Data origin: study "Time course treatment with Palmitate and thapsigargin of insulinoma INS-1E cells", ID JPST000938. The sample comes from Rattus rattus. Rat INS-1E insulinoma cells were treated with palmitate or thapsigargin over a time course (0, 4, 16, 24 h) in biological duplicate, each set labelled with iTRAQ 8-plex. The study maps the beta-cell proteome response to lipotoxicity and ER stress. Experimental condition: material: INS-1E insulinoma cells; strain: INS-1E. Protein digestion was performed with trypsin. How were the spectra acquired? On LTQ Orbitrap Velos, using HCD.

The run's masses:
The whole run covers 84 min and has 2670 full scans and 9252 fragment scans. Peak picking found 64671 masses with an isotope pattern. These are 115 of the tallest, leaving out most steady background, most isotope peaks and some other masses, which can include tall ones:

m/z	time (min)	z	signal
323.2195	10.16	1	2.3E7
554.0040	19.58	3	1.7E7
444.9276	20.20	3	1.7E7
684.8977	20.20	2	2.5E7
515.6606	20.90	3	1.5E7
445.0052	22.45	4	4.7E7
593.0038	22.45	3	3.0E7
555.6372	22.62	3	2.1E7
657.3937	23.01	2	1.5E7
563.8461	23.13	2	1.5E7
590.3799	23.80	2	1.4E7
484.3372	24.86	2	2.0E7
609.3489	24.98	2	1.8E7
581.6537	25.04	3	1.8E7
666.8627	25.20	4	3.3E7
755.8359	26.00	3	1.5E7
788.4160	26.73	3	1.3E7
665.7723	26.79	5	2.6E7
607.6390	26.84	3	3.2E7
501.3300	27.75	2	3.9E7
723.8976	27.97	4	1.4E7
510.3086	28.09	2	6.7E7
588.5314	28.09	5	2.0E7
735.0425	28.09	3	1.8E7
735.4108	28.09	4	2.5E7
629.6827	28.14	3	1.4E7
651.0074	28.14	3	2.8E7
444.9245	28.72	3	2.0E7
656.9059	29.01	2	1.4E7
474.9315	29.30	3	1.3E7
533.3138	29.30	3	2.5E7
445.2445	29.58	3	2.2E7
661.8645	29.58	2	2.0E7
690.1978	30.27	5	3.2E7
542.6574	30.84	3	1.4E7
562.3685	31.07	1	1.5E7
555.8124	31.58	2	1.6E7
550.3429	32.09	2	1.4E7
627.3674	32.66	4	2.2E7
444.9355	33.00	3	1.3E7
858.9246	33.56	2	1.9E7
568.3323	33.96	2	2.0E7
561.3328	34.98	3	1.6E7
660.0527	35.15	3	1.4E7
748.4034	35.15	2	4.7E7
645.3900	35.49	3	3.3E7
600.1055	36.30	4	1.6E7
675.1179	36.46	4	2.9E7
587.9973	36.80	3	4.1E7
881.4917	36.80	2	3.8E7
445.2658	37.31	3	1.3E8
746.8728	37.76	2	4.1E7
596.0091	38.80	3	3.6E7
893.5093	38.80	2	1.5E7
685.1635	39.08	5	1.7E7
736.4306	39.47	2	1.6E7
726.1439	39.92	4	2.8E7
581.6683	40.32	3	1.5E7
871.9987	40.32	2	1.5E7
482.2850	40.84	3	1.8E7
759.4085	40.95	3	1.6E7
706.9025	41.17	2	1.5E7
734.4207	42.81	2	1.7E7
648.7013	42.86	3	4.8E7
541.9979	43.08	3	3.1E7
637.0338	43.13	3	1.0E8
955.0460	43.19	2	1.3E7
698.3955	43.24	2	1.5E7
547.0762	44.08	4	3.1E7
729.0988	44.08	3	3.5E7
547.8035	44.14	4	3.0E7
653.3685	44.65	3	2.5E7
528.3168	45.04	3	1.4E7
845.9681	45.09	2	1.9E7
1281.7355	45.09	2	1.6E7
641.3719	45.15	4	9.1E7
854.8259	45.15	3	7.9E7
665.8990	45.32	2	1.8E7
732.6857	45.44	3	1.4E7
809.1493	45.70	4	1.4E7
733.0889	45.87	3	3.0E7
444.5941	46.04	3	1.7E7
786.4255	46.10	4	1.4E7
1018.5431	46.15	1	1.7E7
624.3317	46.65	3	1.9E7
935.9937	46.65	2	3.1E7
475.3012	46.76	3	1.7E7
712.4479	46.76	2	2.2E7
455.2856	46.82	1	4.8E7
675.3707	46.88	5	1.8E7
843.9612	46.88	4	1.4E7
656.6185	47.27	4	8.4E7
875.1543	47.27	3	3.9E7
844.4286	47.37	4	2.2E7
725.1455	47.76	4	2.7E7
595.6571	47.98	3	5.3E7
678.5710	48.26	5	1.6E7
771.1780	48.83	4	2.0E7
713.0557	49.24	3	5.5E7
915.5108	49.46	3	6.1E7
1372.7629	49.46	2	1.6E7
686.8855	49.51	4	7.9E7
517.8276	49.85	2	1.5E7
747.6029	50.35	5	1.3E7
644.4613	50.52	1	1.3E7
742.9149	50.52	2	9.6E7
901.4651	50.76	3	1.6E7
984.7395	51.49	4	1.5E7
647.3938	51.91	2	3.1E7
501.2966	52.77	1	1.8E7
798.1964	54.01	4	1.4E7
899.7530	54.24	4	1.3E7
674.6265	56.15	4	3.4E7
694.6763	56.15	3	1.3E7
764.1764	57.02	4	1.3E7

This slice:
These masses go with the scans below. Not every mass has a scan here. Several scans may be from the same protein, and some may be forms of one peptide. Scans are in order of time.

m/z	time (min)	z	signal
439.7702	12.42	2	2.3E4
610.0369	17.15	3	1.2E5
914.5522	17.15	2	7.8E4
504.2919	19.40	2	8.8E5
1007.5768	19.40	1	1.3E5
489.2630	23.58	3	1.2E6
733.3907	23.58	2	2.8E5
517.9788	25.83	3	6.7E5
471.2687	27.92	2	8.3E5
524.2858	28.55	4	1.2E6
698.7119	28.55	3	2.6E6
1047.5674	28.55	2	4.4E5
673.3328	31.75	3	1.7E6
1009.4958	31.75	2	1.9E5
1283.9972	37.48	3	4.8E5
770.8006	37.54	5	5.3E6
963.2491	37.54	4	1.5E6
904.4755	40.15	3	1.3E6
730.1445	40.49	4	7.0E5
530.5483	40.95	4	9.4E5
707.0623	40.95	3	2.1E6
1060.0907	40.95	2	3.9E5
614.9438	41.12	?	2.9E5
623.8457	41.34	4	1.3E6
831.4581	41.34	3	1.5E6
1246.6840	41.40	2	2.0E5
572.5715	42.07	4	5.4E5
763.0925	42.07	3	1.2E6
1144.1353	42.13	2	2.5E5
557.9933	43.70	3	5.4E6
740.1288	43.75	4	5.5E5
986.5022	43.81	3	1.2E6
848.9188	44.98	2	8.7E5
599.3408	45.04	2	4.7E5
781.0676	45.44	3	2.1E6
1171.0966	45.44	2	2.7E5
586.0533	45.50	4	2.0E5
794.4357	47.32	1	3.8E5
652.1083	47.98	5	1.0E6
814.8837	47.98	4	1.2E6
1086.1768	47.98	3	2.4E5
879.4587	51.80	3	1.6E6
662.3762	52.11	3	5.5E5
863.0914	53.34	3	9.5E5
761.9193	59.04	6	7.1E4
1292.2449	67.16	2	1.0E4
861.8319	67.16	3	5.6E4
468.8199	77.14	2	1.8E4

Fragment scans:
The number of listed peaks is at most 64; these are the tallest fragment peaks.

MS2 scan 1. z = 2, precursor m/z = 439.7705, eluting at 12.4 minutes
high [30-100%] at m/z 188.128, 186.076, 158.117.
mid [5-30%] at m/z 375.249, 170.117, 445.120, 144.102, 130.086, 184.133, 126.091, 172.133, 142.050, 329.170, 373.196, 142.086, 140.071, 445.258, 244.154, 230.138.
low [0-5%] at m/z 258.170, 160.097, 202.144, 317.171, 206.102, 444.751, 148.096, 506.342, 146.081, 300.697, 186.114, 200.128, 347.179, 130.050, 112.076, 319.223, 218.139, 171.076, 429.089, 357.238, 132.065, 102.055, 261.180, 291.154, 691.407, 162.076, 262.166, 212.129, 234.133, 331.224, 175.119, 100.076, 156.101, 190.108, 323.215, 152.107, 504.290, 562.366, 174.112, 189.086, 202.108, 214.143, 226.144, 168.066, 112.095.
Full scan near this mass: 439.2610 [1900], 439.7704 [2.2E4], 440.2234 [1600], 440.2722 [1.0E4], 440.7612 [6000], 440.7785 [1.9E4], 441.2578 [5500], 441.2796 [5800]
Peptide: not identified

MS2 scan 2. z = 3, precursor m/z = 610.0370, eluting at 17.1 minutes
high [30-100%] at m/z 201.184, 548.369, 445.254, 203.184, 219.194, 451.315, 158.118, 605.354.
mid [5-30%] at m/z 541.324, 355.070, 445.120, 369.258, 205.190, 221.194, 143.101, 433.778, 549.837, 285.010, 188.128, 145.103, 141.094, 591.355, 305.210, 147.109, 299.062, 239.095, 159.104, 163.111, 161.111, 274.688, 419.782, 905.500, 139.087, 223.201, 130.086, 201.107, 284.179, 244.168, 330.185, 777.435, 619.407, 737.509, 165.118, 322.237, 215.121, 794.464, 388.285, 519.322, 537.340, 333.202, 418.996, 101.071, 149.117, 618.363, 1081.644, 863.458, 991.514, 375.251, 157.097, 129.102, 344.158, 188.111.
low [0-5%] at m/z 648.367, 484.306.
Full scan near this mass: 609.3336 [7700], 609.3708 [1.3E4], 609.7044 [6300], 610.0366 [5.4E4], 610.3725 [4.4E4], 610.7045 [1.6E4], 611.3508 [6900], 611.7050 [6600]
Peptide: [+304.2054]-K[+304.2054]ETNQAPK[+304.2054] 99%
Peaks accounted for:
- 451.315: y1 +K[+304.2054]
- 548.369: y2 +P
- 274.688: y2++
- 619.407: y3 +A
- 737.509: b1 +[+304.2054]-K[+304.2054]
- 369.258: b1++
- 433.778: b2++ +E
- 484.306: b3++ +T
- 1081.644: b4 +N
- 541.324: b4++
- 605.354: b5++ +Q
- 344.158: internal TNQ
- 101.071: Q immonium
- 305.210: whole tag

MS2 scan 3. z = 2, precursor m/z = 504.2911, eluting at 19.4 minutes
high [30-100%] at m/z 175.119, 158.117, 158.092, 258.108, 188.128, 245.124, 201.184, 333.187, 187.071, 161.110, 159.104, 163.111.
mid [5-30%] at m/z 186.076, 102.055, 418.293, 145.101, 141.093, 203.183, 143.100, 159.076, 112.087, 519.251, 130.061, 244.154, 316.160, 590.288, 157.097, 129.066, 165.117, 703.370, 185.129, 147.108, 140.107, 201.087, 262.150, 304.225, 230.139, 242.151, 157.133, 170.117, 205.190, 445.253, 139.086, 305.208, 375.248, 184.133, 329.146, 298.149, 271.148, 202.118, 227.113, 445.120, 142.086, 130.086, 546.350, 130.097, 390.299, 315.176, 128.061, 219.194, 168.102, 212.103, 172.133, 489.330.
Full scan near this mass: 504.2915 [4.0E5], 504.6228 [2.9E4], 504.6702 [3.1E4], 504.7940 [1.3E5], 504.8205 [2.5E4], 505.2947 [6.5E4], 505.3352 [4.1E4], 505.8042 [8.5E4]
Peptide: [+304.2054]-IAGEASR 90%
Peaks accounted for:
- 175.119: y1 +R
- 262.150: y2 +S
- 333.187: y3 +A
- 519.251: y5 +GE
- 590.288: y6 +A
- 418.293: b1 +[+304.2054]-I
- 489.330: b2 +A
- 546.350: b3 +G
- 158.092: y1-NH3
- 245.124: y2-NH3
- 315.176: y3-H2O
- 316.160: y3-NH3
- 390.299: a1
- 258.108: internal AGE
- 329.146: internal AGEA
- 102.055: E immonium
- 112.087: R-NH3 immonium
- 305.208: whole tag

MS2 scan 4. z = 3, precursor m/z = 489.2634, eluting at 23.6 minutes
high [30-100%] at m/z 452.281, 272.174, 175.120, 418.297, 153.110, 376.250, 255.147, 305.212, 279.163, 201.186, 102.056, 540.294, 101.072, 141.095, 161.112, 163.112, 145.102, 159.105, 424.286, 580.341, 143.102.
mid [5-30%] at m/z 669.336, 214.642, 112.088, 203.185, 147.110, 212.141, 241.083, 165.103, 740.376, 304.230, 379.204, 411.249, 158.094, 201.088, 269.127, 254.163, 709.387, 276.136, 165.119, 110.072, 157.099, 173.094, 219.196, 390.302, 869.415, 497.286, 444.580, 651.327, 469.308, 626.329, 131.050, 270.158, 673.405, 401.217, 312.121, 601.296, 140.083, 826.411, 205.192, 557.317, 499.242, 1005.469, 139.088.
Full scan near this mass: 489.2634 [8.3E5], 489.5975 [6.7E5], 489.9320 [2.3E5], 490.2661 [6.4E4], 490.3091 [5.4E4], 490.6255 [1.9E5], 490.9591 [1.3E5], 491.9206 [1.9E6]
Peptide: [+304.2054]-FQEAEERPR 99%
Peaks accounted for:
- 175.120: y1 +R
- 272.174: y2 +P
- 214.642: y3++ +R
- 557.317: y4 +E
- 279.163: y4++
- 379.204: y6++ +AE
- 452.281: b1 +[+304.2054]-F
- 580.341: b2 +Q
- 709.387: b3 +E
- 158.094: y1-NH3
- 254.163: y2-H2O
- 255.147: y2-NH3
- 411.249: y3-NH3
- 540.294: y4-NH3
- 270.158: y4-H2O++
- 669.336: y5-NH3
- 740.376: y6-NH3
- 869.415: y7-NH3
- 499.242: y8-NH3++
- 424.286: a1
- 101.072: Q immonium
- 102.056: E immonium
- 112.088: R-NH3 immonium
- 305.212: whole tag

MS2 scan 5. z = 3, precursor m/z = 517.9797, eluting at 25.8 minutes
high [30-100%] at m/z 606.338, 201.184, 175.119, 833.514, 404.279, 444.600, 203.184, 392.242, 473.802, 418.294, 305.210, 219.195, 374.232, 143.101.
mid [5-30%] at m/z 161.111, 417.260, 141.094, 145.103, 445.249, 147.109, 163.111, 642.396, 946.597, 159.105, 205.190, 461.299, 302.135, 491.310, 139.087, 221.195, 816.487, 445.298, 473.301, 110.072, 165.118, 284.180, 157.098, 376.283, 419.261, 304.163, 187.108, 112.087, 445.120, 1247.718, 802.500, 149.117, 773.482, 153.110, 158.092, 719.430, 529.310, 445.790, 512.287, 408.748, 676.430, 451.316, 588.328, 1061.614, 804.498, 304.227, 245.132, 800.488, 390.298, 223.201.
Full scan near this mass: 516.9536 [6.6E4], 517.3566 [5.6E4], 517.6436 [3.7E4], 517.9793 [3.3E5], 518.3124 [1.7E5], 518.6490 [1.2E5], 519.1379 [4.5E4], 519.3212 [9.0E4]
Peptide: [+304.2054]-SVDIPK[+304.2054]ER 99%
Peaks accounted for:
- 175.119: y1 +R
- 304.163: y2 +E
- 833.514: y4 +PK[+304.2054]
- 417.260: y4++
- 946.597: y5 +I
- 473.802: y5++
- 1061.614: y6 +D
- 392.242: b1 +[+304.2054]-S
- 491.310: b2 +V
- 606.338: b3 +D
- 719.430: b4 +I
- 816.487: b5 +P
- 158.092: y1-NH3
- 408.748: y4-NH3++
- 473.301: b2-H2O
- 588.328: b3-H2O
- 112.087: R-NH3 immonium
- 305.210: whole tag

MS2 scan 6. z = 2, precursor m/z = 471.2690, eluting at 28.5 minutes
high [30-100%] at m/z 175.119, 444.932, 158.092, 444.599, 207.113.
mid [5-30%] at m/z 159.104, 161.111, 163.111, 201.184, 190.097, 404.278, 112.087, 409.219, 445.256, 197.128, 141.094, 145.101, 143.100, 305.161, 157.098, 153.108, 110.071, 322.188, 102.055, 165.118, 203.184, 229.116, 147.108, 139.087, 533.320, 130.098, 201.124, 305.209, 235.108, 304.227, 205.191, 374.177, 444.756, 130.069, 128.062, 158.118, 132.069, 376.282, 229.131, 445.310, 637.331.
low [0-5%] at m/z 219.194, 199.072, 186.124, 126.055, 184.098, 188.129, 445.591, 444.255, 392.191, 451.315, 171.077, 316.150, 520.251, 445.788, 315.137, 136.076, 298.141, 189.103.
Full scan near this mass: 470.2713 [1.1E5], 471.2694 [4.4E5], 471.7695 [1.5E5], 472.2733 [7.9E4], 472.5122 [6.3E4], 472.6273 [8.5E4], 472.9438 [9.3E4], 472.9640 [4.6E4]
Peptide: unknown

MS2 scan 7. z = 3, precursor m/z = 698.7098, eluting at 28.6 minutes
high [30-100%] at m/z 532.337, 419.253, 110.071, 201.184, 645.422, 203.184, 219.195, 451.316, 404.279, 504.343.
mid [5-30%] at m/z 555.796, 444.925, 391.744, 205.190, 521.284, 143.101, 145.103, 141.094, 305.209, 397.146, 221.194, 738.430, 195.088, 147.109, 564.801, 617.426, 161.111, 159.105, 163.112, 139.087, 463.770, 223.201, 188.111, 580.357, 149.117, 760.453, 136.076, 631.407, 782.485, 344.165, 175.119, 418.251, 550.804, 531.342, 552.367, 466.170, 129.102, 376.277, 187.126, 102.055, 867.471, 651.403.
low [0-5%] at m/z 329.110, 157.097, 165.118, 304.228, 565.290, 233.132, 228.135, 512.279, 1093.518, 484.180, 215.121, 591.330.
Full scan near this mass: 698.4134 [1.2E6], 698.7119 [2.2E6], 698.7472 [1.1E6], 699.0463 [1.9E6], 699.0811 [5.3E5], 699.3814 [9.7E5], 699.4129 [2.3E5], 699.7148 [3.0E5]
Peptide: [+304.2054]-NIIHGSDSVESAEK[+304.2054] 99%
Peaks accounted for:
- 451.316: y1 +K[+304.2054]
- 580.357: y2 +E
- 651.403: y3 +A
- 738.430: y4 +S
- 867.471: y5 +E
- 419.253: b1 +[+304.2054]-N
- 532.337: b2 +I
- 645.422: b3 +I
- 782.485: b4 +H
- 391.744: b4++
- 463.770: b6++ +GS
- 521.284: b7++ +D
- 564.801: b8++ +S
- 512.279: b7-H2O++
- 555.796: b8-H2O++
- 504.343: a2
- 617.426: a3
- 195.088: internal HG
- 397.146: internal HGSD
- 102.055: E immonium
- 110.071: H immonium
- 305.209: whole tag

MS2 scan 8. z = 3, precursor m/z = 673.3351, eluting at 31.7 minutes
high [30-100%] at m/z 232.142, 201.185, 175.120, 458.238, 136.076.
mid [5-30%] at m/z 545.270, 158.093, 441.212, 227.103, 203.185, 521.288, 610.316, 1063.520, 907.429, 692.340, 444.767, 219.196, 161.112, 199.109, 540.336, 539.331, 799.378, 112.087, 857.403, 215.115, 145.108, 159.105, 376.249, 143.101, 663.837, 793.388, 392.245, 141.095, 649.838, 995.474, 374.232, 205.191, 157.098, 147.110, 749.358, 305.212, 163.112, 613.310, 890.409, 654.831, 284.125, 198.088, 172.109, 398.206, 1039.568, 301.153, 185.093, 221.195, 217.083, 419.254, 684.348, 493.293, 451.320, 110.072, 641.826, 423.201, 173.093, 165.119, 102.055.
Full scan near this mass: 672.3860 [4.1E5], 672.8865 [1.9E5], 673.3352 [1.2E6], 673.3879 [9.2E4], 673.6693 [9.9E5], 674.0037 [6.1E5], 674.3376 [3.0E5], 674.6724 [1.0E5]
Peptide: [+304.2054]-SEYDRGVNTFSPEGR 99%
Peaks accounted for:
- 175.120: y1 +R
- 232.142: y2 +G
- 458.238: y4 +PE
- 545.270: y5 +S
- 692.340: y6 +F
- 793.388: y7 +T
- 907.429: y8 +N
- 1063.520: y10 +GV
- 610.316: y11++ +R
- 749.358: y13++ +YD
- 392.245: b1 +[+304.2054]-S
- 521.288: b2 +E
- 684.348: b3 +Y
- 799.378: b4 +D
- 613.310: b8++
- 663.837: b9++ +T
- 158.093: y1-NH3
- 215.115: y2-NH3
- 441.212: y4-NH3
- 890.409: y8-NH3
- 995.474: b6-NH3
- 654.831: b9-H2O++
- 493.293: a2
- 157.098: internal GV
- 185.093: internal SP
- 199.109: internal PE-CO
- 227.103: internal PE
- 284.125: internal PEG
- 102.055: E immonium
- 112.087: R-NH3 immonium
- 136.076: Y immonium
- 305.212: whole tag

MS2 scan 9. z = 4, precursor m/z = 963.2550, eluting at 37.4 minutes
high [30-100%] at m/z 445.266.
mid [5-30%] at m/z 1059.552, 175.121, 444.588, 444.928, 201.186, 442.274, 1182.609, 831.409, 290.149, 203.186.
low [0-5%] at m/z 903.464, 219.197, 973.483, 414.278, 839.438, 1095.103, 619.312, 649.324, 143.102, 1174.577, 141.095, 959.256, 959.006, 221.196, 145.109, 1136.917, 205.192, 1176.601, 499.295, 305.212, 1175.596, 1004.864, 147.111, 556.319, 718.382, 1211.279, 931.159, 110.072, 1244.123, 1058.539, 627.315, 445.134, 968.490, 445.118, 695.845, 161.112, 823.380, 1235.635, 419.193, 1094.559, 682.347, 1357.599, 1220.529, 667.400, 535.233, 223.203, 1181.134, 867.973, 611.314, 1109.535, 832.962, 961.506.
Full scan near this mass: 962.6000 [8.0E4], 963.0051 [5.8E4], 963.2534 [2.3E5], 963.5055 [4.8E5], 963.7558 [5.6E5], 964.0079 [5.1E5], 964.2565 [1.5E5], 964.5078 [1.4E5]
Peptide: [+304.2054]-HGGPADEERHVGDLGNVAAGK[+304.2054]DGVANVSIEDR 90%
Peaks accounted for:
- 175.121: y1 +R
- 290.149: y2 +D
- 419.193: y3 +E
- 619.312: y5 +SI
- 718.382: y6 +V
- 903.464: y8 +AN
- 1059.552: y10 +GV
- 1174.577: y11 +D
- 867.973: y14++ +AGK[+304.2054]
- 1095.103: y19++
- 1181.134: y21++ +GD
- 961.506: y25+++
- 1136.917: y31+++
- 442.274: b1 +[+304.2054]-H
- 499.295: b2 +G
- 556.319: b3 +G
- 839.438: b6 +PAD
- 968.490: b7 +E
- 627.315: b9++ +ER
- 695.845: b10++ +H
- 831.409: b13++ +VGD
- 611.314: b15+++ +LG
- 973.483: b16++ +N
- 649.324: b16+++
- 682.347: b17+++ +V
- 1058.539: b18++ +A
- 931.159: b22+++
- 1235.635: b9-H2O
- 414.278: a1
- 959.006: p-NH3++++
- 110.072: H immonium
- 305.212: whole tag
- 959.256: p-NH3++++ isotope
- 1175.596: y11 isotope
- 1176.601: y11 2nd isotope

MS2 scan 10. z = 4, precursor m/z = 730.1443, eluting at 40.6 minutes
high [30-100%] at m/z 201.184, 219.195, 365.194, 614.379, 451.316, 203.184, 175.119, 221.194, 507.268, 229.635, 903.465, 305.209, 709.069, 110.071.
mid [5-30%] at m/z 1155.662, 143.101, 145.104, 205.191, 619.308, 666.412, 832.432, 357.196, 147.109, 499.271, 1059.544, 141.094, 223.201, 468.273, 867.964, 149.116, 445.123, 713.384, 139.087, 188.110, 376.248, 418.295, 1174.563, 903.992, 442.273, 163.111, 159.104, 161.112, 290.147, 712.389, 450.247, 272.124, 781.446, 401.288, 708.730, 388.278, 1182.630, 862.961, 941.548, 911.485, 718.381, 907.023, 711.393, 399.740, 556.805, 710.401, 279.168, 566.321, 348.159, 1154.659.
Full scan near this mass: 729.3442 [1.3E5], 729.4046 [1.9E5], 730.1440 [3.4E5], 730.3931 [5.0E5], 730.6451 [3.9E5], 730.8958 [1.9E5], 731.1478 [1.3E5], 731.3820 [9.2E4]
Peptide: [+304.2054]-H[+15.9949]VGDLGNVAAGK[+304.2054]DGVANVSIEDR 40%
Peaks accounted for:
- 175.119: y1 +R
- 290.147: y2 +D
- 619.308: y5 +SIE
- 718.381: y6 +V
- 832.432: y7 +N
- 903.465: y8 +A
- 1059.544: y10 +GV
- 1174.563: y11 +D
- 867.964: y14++ +AGK[+304.2054]
- 229.635: b1++ +[+304.2054]-H[+15.9949]
- 279.168: b2++ +V
- 614.379: b3 +G
- 365.194: b4++ +D
- 450.247: b6++ +LG
- 507.268: b7++ +N
- 556.805: b8++ +V
- 711.393: b4-H2O
- 272.124: internal VGD
- 110.071: H immonium
- 305.209: whole tag

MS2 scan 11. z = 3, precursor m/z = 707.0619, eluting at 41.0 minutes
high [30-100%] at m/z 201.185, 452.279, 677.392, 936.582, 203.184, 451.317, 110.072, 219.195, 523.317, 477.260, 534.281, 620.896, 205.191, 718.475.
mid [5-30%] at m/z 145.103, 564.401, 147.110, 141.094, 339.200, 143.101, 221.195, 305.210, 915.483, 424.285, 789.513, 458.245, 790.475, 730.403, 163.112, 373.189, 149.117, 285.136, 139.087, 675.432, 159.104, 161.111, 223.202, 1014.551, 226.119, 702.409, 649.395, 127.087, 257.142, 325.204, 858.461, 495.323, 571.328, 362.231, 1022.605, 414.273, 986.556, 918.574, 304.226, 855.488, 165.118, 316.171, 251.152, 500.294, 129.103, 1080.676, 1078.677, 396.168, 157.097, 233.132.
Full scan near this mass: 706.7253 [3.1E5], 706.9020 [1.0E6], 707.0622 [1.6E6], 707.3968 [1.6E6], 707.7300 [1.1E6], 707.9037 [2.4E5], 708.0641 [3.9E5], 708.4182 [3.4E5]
Peptide: [+304.2054]-GDGPVQGVIHFEQK[+304.2054] 99%
Peaks accounted for:
- 451.317: y1 +K[+304.2054]
- 855.488: y4 +FEQ
- 362.231: b1 +[+304.2054]-G
- 477.260: b2 +D
- 534.281: b3 +G
- 730.403: b5 +PV
- 858.461: b6 +Q
- 915.483: b7 +G
- 1014.551: b8 +V
- 702.409: a5
- 986.556: a8
- 110.072: H immonium
- 305.210: whole tag

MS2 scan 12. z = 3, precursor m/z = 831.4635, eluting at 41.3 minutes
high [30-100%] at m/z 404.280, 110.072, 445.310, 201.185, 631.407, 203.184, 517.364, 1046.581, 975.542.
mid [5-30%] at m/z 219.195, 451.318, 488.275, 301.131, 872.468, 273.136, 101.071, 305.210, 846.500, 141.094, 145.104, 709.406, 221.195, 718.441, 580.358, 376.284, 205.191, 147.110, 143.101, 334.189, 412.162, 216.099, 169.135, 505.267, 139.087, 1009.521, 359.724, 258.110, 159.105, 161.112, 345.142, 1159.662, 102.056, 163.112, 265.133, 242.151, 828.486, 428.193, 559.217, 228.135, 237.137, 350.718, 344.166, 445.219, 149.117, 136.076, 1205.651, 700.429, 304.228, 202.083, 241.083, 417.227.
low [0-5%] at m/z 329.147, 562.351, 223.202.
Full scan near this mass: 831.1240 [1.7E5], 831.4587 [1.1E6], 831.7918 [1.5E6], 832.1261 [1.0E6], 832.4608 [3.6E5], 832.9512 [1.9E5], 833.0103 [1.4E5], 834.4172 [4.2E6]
Peptide: [+304.2054]-VLNSQEALQPVHYEEK[+304.2054] 90%
Peaks accounted for:
- 451.318: y1 +K[+304.2054]
- 580.358: y2 +E
- 709.406: y3 +E
- 872.468: y4 +Y
- 1009.521: y5 +H
- 505.267: y5++
- 1205.651: y7 +PV
- 404.280: b1 +[+304.2054]-V
- 517.364: b2 +L
- 631.407: b3 +N
- 718.441: b4 +S
- 846.500: b5 +Q
- 975.542: b6 +E
- 1046.581: b7 +A
- 1159.662: b8 +L
- 562.351: y2-H2O
- 700.429: b4-H2O
- 828.486: b5-H2O
- 376.284: a1
- 202.083: internal NS
- 216.099: internal SQ
- 228.135: internal LN
- 237.137: internal VH
- 242.151: internal LQ
- 258.110: internal QE
- 273.136: internal HY-CO
- 301.131: internal HY
- 329.147: internal QEA
- 334.189: internal PVH
- 345.142: internal SQE
- 559.217: internal HYEE
- 101.071: Q immonium
- 102.056: E immonium
- 110.072: H immonium
- 136.076: Y immonium
- 305.210: whole tag

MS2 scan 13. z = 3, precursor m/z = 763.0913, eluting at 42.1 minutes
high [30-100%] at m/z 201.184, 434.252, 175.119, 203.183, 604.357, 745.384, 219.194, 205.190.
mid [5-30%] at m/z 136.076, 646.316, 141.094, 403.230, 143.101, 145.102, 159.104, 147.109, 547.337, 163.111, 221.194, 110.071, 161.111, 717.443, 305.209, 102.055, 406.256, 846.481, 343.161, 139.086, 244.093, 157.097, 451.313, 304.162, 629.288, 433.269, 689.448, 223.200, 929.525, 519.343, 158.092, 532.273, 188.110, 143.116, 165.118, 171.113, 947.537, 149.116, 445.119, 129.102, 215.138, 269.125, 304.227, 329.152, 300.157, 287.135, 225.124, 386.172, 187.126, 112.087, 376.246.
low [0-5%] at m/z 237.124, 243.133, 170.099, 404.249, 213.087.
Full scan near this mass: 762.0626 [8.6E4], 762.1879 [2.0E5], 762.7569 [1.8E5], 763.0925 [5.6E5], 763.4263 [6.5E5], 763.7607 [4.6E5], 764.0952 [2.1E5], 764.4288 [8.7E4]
Peptide: [+304.2054]-ELGLETYK[+304.2054]VNEVER 99%
Peaks accounted for:
- 175.119: y1 +R
- 304.162: y2 +E
- 403.230: y3 +V
- 532.273: y4 +E
- 646.316: y5 +N
- 745.384: y6 +V
- 434.252: b1 +[+304.2054]-E
- 547.337: b2 +L
- 604.357: b3 +G
- 717.443: b4 +L
- 846.481: b5 +E
- 947.537: b6 +T
- 158.092: y1-NH3
- 287.135: y2-NH3
- 629.288: y5-NH3
- 929.525: b6-H2O
- 406.256: a1
- 519.343: a2
- 689.448: a4
- 143.116: internal LG-CO
- 171.113: internal LG
- 215.138: internal LE-CO
- 225.124: internal LE-H2O
- 243.133: internal LE
- 244.093: internal NE
- 300.157: internal GLE
- 343.161: internal VNE
- 102.055: E immonium
- 112.087: R-NH3 immonium
- 136.076: Y immonium
- 305.209: whole tag

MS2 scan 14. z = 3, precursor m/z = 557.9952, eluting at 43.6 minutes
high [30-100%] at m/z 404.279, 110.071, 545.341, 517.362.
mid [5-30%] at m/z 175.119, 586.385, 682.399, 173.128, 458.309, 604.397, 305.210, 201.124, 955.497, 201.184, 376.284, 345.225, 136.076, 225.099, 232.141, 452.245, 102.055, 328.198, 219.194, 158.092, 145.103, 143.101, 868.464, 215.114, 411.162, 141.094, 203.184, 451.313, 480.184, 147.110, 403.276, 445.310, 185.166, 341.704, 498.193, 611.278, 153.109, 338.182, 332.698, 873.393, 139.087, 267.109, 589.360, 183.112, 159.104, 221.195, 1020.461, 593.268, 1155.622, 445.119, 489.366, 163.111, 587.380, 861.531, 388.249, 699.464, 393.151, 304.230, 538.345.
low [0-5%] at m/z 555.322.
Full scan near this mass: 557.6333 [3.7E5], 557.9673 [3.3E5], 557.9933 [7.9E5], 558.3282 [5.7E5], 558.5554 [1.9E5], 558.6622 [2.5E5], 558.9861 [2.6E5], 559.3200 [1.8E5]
Peptide: [+304.2054]-VISLSGEHSIIGR 99%
Peaks accounted for:
- 175.119: y1 +R
- 232.141: y2 +G
- 345.225: y3 +I
- 458.309: y4 +I
- 545.341: y5 +S
- 682.399: y6 +H
- 341.704: y6++
- 868.464: y8 +GE
- 955.497: y9 +S
- 1155.622: y11 +SL
- 404.279: b1 +[+304.2054]-V
- 517.362: b2 +I
- 604.397: b3 +S
- 861.531: b6 +LSG
- 158.092: y1-NH3
- 215.114: y2-NH3
- 328.198: y3-NH3
- 332.698: y6-H2O++
- 586.385: b3-H2O
- 555.322: b8-H2O++
- 376.284: a1
- 489.366: a2
- 173.128: internal IS-CO
- 183.112: internal IS-H2O
- 201.124: internal IS
- 225.099: internal HS
- 267.109: internal EH
- 338.182: internal HSI
- 411.162: internal SGEH
- 102.055: E immonium
- 110.071: H immonium
- 305.210: whole tag
- 587.380: b3-H2O isotope

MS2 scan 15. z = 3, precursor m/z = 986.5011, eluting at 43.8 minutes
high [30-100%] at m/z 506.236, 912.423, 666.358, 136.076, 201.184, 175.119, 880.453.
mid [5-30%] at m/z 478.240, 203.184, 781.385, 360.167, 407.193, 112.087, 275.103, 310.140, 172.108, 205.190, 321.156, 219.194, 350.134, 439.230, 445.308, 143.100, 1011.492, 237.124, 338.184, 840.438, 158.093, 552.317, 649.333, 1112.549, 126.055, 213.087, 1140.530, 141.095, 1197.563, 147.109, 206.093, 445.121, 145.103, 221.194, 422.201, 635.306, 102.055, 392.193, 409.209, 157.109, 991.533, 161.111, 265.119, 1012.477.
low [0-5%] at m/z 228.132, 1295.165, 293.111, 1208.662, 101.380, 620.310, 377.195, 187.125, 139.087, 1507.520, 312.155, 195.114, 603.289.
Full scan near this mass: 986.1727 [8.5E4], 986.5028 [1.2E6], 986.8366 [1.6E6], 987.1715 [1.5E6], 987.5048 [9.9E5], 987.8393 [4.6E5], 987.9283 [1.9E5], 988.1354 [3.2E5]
Peptide: [+42.0106]-SYGRPPPDVEGM[+15.9949]TSLK[+304.2054]VDNLTYR 99%
Peaks accounted for:
- 175.119: y1 +R
- 338.184: y2 +Y
- 439.230: y3 +T
- 552.317: y4 +L
- 666.358: y5 +N
- 781.385: y6 +D
- 880.453: y7 +V
- 293.111: b2 +[+42.0106]-SY
- 350.134: b3 +G
- 506.236: b4 +R
- 603.289: b5 +P
- 912.423: b8 +PPD
- 1011.492: b9 +V
- 1140.530: b10 +E
- 1197.563: b11 +G
- 157.109: y1-H2O
- 158.093: y1-NH3
- 321.156: y2-NH3
- 422.201: y3-NH3
- 649.333: y5-NH3
- 275.103: b2-H2O
- 102.055: a1
- 265.119: a2
- 478.240: a4
- 1112.549: a10
- 195.114: internal PP
- 213.087: internal PD
- 228.132: internal NL
- 310.140: internal PPD
- 312.155: internal PDV
- 377.195: internal YGR
- 407.193: internal PPPD
- 409.209: internal PPDV
- 635.306: internal PPPDVE
- 112.087: R-NH3 immonium
- 136.076: Y immonium

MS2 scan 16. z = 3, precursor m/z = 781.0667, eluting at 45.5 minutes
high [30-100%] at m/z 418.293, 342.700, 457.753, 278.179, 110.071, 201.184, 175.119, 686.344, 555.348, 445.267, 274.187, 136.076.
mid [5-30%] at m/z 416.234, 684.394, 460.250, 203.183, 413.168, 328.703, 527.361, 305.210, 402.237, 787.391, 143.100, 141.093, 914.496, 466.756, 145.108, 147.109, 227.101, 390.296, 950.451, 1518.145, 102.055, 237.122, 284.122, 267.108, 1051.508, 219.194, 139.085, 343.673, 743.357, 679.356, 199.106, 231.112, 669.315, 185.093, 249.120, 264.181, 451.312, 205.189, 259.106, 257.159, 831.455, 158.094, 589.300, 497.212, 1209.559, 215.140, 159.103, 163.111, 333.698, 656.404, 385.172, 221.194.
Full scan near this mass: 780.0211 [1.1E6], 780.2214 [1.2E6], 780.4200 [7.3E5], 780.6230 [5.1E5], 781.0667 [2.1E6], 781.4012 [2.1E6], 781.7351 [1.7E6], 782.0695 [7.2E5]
Peptide: [+304.2054]-LHEFTISGTTYTPEGEVR 99%
Peaks accounted for:
- 175.119: y1 +R
- 274.187: y2 +V
- 460.250: y4 +GE
- 589.300: y5 +E
- 686.344: y6 +P
- 343.673: y6++
- 787.391: y7 +T
- 950.451: y8 +Y
- 1051.508: y9 +T
- 1209.559: y11 +GT
- 418.293: b1 +[+304.2054]-L
- 555.348: b2 +H
- 278.179: b2++
- 684.394: b3 +E
- 342.700: b3++
- 831.455: b4 +F
- 416.234: b4++
- 466.756: b5++ +T
- 158.094: y1-NH3
- 257.159: y2-NH3
- 669.315: y6-NH3
- 333.698: b3-H2O++
- 914.496: b5-H2O
- 457.753: b5-H2O++
- 390.296: a1
- 527.361: a2
- 656.404: a3
- 199.106: internal TP
- 215.140: internal TI
- 227.101: internal PE
- 231.112: internal FT-H2O
- 249.120: internal FT
- 267.108: internal HE
- 284.122: internal PEG
- 385.172: internal TPEG
- 413.168: internal PEGE
- 102.055: E immonium
- 110.071: H immonium
- 136.076: Y immonium
- 305.210: whole tag

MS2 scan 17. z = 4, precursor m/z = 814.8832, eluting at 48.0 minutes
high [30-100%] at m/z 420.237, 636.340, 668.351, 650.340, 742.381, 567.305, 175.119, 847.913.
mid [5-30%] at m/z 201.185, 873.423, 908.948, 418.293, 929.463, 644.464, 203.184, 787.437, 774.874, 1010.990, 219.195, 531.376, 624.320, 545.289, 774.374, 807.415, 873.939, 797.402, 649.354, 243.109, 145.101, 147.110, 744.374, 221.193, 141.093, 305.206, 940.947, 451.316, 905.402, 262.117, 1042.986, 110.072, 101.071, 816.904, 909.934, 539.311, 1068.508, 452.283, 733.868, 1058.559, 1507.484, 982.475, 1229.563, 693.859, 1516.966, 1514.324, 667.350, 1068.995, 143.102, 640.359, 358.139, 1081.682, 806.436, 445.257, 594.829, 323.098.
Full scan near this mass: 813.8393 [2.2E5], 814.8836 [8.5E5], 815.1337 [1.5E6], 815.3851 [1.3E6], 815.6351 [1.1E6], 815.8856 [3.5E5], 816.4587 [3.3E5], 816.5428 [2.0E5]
Peptide: [+304.2054]-DFTFNQDGFADFPDM[+15.9949]VHELHQGGRR 99%
Peaks accounted for:
- 175.119: y1 +R
- 445.257: y4 +GGR
- 545.289: y9++
- 594.829: y10++ +V
- 774.374: y13++ +PDM[+15.9949]
- 847.913: y14++ +F
- 905.402: y15++ +D
- 940.947: y16++ +A
- 1042.986: y18++ +GF
- 420.237: b1 +[+304.2054]-D
- 567.305: b2 +F
- 668.351: b3 +T
- 929.463: b5 +FN
- 1229.563: b8 +QDG
- 806.436: y7-NH3
- 742.381: y13-CH4SO++
- 873.423: y15-CH4SO++
- 908.948: y16-CH4SO++
- 1010.990: y18-CH4SO++
- 650.340: b3-H2O
- 797.402: b4-H2O
- 539.311: a2
- 640.359: a3
- 243.109: internal NQ
- 262.117: internal FN
- 358.139: internal NQD
- 101.071: Q immonium
- 110.072: H immonium
- 305.206: whole tag
- 774.874: y13++ isotope
- 873.939: y15-CH4SO++ isotope

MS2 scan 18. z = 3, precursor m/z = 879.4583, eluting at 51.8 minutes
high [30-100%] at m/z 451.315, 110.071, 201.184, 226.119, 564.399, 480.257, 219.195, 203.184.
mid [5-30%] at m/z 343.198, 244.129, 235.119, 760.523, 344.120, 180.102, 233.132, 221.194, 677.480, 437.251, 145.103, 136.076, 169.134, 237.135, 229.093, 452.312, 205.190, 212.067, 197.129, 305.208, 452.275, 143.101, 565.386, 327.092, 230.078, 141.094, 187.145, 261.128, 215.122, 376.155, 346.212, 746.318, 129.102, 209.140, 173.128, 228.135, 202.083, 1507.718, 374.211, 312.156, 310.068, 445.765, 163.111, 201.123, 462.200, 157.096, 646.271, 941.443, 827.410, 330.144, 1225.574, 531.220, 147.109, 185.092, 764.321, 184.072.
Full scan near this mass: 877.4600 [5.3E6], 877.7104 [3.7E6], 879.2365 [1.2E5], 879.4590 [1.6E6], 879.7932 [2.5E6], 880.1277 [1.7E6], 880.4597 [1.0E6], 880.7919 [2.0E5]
Peptide: no peptide assigned

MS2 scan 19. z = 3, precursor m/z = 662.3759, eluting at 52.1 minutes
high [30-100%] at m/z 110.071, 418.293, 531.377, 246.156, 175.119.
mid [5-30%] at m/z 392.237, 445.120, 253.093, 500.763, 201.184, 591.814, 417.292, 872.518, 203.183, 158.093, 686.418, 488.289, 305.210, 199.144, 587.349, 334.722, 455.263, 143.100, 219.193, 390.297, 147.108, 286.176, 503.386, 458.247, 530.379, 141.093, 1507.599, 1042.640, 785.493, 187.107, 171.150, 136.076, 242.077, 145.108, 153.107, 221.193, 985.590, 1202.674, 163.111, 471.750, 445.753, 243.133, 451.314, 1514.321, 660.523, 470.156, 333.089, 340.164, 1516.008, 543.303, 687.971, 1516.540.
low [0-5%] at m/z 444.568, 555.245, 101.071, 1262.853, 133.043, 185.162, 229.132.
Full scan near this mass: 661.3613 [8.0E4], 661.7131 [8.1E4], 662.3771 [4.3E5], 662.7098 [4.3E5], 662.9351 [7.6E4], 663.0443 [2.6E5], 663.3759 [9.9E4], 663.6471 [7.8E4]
Peptide: [+304.2054]-LLHDC[+57.0215]GLSVVVLEAR 99%
Peaks accounted for:
- 175.119: y1 +R
- 246.156: y2 +A
- 488.289: y4 +LE
- 587.349: y5 +V
- 686.418: y6 +V
- 785.493: y7 +V
- 872.518: y8 +S
- 985.590: y9 +L
- 1042.640: y10 +G
- 1202.674: y11 +C[+57.0215]
- 418.293: b1 +[+304.2054]-L
- 531.377: b2 +L
- 334.722: b3++ +H
- 392.237: b4++ +D
- 500.763: b6++ +C[+57.0215]G
- 158.093: y1-NH3
- 229.132: y2-NH3
- 591.814: b8-H2O++
- 390.297: a1
- 503.386: a2
- 171.150: internal VV-CO
- 187.107: internal SV
- 199.144: internal VV
- 243.133: internal LE
- 253.093: internal HD
- 286.176: internal SVV
- 333.089: internal DC[+57.0215]G
- 110.071: H immonium
- 133.043: C(cam) immonium
- 305.210: whole tag

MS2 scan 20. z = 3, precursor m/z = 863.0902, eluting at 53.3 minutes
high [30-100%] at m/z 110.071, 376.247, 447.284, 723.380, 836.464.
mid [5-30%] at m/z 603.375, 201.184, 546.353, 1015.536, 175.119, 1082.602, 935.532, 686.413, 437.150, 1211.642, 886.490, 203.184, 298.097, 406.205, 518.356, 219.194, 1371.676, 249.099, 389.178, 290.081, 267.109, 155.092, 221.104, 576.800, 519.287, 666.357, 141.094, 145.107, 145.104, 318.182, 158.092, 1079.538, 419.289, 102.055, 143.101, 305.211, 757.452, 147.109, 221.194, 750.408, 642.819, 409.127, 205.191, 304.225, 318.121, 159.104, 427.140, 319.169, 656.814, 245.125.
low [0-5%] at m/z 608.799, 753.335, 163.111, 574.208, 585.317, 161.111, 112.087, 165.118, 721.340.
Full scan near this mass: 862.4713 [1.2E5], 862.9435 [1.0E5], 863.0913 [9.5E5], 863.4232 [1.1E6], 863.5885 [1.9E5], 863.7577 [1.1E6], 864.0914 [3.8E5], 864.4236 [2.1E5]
Peptide: [+304.2054]-AAVGM[+15.9949]AEEHC[+57.0215]EFVIGFISGSR 99%
Peaks accounted for:
- 175.119: y1 +R
- 319.169: y3 +GS
- 406.205: y4 +S
- 519.287: y5 +I
- 666.357: y6 +F
- 723.380: y7 +G
- 836.464: y8 +I
- 935.532: y9 +V
- 1082.602: y10 +F
- 1211.642: y11 +E
- 1371.676: y12 +C[+57.0215]
- 376.247: b1 +[+304.2054]-A
- 447.284: b2 +A
- 546.353: b3 +V
- 603.375: b4 +G
- 750.408: b5 +M[+15.9949]
- 1079.538: b8 +AEE
- 608.799: b9++ +H
- 753.335: b11++ +C[+57.0215]E
- 158.092: y1-NH3
- 245.125: y2-NH3
- 389.178: y4-NH3
- 686.413: b5-CH4SO
- 757.452: b6-CH4SO
- 886.490: b7-CH4SO
- 1015.536: b8-CH4SO
- 419.289: a2
- 518.356: a3
- 249.099: internal EH-H2O
- 267.109: internal EH
- 290.081: internal C[+57.0215]E
- 298.097: internal HC[+57.0215]
- 318.182: internal IGF
- 409.127: internal EHC[+57.0215]-H2O
- 427.140: internal EHC[+57.0215]
- 437.150: internal C[+57.0215]EF
- 574.208: internal HC[+57.0215]EF
- 102.055: E immonium
- 110.071: H immonium
- 112.087: R-NH3 immonium
- 305.211: whole tag

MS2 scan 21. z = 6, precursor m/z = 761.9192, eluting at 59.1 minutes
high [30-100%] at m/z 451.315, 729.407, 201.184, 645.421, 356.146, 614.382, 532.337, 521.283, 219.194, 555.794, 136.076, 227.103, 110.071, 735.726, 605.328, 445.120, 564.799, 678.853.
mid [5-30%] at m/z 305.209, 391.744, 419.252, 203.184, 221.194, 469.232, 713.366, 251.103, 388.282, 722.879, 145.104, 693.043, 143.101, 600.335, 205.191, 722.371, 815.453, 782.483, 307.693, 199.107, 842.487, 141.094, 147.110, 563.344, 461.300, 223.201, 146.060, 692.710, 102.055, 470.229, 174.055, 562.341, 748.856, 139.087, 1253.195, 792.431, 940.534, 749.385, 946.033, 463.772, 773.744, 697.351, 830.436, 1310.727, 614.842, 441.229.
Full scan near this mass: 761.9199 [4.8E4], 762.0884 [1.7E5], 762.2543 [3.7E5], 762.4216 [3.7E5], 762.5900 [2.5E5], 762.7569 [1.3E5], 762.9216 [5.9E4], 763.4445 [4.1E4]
Peptide: [+304.2054]-NIIHGSDSVESAEK[+304.2054]EIGLWFK[+304.2054]PEELIDYK[+304.2054] isolated at M+3 99%
Peaks accounted for:
- 451.315: y1 +K[+304.2054]
- 614.382: y2 +Y
- 307.693: y2++
- 729.407: y3 +D
- 842.487: y4 +I
- 1310.727: y8
- 419.252: b1 +[+304.2054]-N
- 532.337: b2 +I
- 645.421: b3 +I
- 782.483: b4 +H
- 391.744: b4++
- 463.772: b6++ +GS
- 521.283: b7++ +D
- 564.799: b8++ +S
- 678.853: b10++ +VE
- 722.371: b11++ +S
- 692.710: b14+++ +AEK[+304.2054]
- 735.726: b15+++ +E
- 792.431: b17+++ +IG
- 555.794: b8-H2O++
- 605.328: b9-H2O++
- 713.366: b11-H2O++
- 749.385: b12-NH3++
- 199.107: internal PE-CO
- 227.103: internal PE
- 356.146: internal PEE
- 469.232: internal PEEL
- 562.341: internal EK[+304.2054]
- 102.055: E immonium
- 110.071: H immonium
- 136.076: Y immonium
- 305.209: whole tag
- 470.229: internal PEEL isotope
- 563.344: internal EK[+304.2054] isotope
- 693.043: b14+++ isotope
- 722.879: b11++ isotope

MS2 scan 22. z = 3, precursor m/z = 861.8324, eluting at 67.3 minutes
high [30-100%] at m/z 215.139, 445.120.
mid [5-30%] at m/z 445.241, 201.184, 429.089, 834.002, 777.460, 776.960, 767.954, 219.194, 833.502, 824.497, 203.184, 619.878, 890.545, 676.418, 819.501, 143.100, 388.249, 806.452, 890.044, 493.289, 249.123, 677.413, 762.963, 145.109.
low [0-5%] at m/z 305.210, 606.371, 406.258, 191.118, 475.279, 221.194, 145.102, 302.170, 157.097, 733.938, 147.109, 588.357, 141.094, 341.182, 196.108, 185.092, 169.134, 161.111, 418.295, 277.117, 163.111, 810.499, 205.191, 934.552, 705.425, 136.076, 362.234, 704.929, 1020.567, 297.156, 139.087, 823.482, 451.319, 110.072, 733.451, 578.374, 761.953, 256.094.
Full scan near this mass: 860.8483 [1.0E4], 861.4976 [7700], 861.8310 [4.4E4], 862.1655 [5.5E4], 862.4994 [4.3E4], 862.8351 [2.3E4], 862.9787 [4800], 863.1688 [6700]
Peptide: [+304.2054]-TSIAEK[+304.2054]LGGSLIVAFEGSPV 99%
Peaks accounted for:
- 215.139: y2 +PV
- 302.170: y3 +S
- 406.258: b1 +[+304.2054]-T
- 493.289: b2 +S
- 606.371: b3 +I
- 677.413: b4 +A
- 806.452: b5 +E
- 619.878: b6++ +K[+304.2054]
- 676.418: b7++ +L
- 704.929: b8++ +G
- 733.451: b9++ +G
- 776.960: b10++ +S
- 833.502: b11++ +L
- 890.044: b12++ +I
- 341.182: y4-H2O
- 475.279: b2-H2O
- 588.357: b3-H2O
- 767.954: b10-H2O++
- 824.497: b11-H2O++
- 578.374: a3
- 305.210: whole tag
- 705.425: b8++ isotope
- 777.460: b10++ isotope
- 834.002: b11++ isotope
- 890.545: b12++ isotope

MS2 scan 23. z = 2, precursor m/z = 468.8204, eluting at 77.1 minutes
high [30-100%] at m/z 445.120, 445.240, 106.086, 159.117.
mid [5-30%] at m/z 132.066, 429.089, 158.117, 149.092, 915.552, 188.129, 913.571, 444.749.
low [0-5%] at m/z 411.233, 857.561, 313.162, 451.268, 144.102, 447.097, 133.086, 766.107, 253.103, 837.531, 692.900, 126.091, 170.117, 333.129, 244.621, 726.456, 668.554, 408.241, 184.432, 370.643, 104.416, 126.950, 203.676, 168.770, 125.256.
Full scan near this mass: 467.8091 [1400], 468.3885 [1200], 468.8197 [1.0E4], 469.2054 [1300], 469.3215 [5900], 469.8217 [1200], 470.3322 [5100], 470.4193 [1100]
Peptide: unidentified

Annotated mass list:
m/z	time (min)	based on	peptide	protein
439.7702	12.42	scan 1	no label	-
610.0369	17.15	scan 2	[+304.2054]-K[+304.2054]ETNQAPK[+304.2054]	Lrrc59
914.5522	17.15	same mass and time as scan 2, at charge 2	[+304.2054]-K[+304.2054]ETNQAPK[+304.2054]	Lrrc59
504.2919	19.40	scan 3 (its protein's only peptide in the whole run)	[+304.2054]-IAGEASR	Hist1h2bq (rests on one peptide)
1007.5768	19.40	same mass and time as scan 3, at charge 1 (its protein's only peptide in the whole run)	[+304.2054]-IAGEASR	Hist1h2bq (rests on one peptide)
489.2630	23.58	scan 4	[+304.2054]-FQEAEERPR	Hsph1
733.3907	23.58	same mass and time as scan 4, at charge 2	[+304.2054]-FQEAEERPR	Hsph1
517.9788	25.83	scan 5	[+304.2054]-SVDIPK[+304.2054]ER	Iah1
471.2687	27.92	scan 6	no label	-
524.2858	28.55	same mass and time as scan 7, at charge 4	[+304.2054]-NIIHGSDSVESAEK[+304.2054]	Nme2 (or a close relative)
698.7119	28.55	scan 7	[+304.2054]-NIIHGSDSVESAEK[+304.2054]	Nme2 (or a close relative)
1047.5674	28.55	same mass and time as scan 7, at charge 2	[+304.2054]-NIIHGSDSVESAEK[+304.2054]	Nme2 (or a close relative)
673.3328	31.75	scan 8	[+304.2054]-SEYDRGVNTFSPEGR	Psma5
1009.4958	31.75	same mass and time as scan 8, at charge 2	[+304.2054]-SEYDRGVNTFSPEGR	Psma5
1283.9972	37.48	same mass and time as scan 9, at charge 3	[+304.2054]-HGGPADEERHVGDLGNVAAGK[+304.2054]DGVANVSIEDR	Sod1
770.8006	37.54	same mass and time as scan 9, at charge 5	[+304.2054]-HGGPADEERHVGDLGNVAAGK[+304.2054]DGVANVSIEDR	Sod1
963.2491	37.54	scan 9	[+304.2054]-HGGPADEERHVGDLGNVAAGK[+304.2054]DGVANVSIEDR	Sod1
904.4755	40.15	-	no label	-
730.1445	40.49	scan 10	[+304.2054]-H[+15.9949]VGDLGNVAAGK[+304.2054]DGVANVSIEDR (only a guess)	Sod1, if the peptide is right
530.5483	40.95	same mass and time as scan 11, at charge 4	[+304.2054]-GDGPVQGVIHFEQK[+304.2054]	Sod1
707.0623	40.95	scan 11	[+304.2054]-GDGPVQGVIHFEQK[+304.2054]	Sod1
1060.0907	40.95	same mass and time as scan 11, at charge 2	[+304.2054]-GDGPVQGVIHFEQK[+304.2054]	Sod1
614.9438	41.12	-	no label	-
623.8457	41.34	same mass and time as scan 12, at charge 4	[+304.2054]-VLNSQEALQPVHYEEK[+304.2054]	Maob
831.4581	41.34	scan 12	[+304.2054]-VLNSQEALQPVHYEEK[+304.2054]	Maob
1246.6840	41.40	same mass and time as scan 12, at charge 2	[+304.2054]-VLNSQEALQPVHYEEK[+304.2054]	Maob
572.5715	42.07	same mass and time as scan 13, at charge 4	[+304.2054]-ELGLETYK[+304.2054]VNEVER	Maob
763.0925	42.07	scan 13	[+304.2054]-ELGLETYK[+304.2054]VNEVER	Maob
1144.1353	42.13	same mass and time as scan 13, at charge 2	[+304.2054]-ELGLETYK[+304.2054]VNEVER	Maob
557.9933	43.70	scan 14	[+304.2054]-VISLSGEHSIIGR	Sod1
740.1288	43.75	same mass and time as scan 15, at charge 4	[+42.0106]-SYGRPPPDVEGM[+15.9949]TSLK[+304.2054]VDNLTYR	Srsf2
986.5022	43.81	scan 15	[+42.0106]-SYGRPPPDVEGM[+15.9949]TSLK[+304.2054]VDNLTYR	Srsf2
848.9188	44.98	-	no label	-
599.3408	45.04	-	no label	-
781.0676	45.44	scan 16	[+304.2054]-LHEFTISGTTYTPEGEVR	Atp2a3
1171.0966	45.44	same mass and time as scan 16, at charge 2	[+304.2054]-LHEFTISGTTYTPEGEVR	Atp2a3
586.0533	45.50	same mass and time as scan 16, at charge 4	[+304.2054]-LHEFTISGTTYTPEGEVR	Atp2a3
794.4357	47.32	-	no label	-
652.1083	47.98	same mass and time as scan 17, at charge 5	[+304.2054]-DFTFNQDGFADFPDM[+15.9949]VHELHQGGRR	Gaa
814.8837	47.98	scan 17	[+304.2054]-DFTFNQDGFADFPDM[+15.9949]VHELHQGGRR	Gaa
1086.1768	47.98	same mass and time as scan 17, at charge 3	[+304.2054]-DFTFNQDGFADFPDM[+15.9949]VHELHQGGRR	Gaa
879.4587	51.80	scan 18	no label	-
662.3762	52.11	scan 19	[+304.2054]-LLHDC[+57.0215]GLSVVVLEAR	Maob
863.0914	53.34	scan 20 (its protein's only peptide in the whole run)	[+304.2054]-AAVGM[+15.9949]AEEHC[+57.0215]EFVIGFISGSR	Umps (rests on one peptide)
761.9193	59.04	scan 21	[+304.2054]-NIIHGSDSVESAEK[+304.2054]EIGLWFK[+304.2054]PEELIDYK[+304.2054] isolated at M+3	Nme2
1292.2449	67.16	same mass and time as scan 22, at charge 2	[+304.2054]-TSIAEK[+304.2054]LGGSLIVAFEGSPV	Dstn
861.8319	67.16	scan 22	[+304.2054]-TSIAEK[+304.2054]LGGSLIVAFEGSPV	Dstn
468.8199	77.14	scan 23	no label	-

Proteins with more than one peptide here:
- Scans 7 and 21: 2 peptides of Nucleoside diphosphate kinase B (Nme2, P19804, Rattus norvegicus). These scans cover residues 115-143 of its 152 residues. 1 of the peptides could also come from a close relative.
- Scans 9, 11 and 14: 3 peptides of Superoxide dismutase [Cu-Zn] (Sod1, P07632, Rattus norvegicus). These scans cover residues 11-24 and 72-116 of its 154 residues. Scan 10 may belong here too.
- Scans 12, 13 and 19: 3 peptides of Amine oxidase [flavin-containing] B (Maob, P19643, Rattus norvegicus). These scans cover residues 22-36, 74-87 and 371-386 of its 520 residues.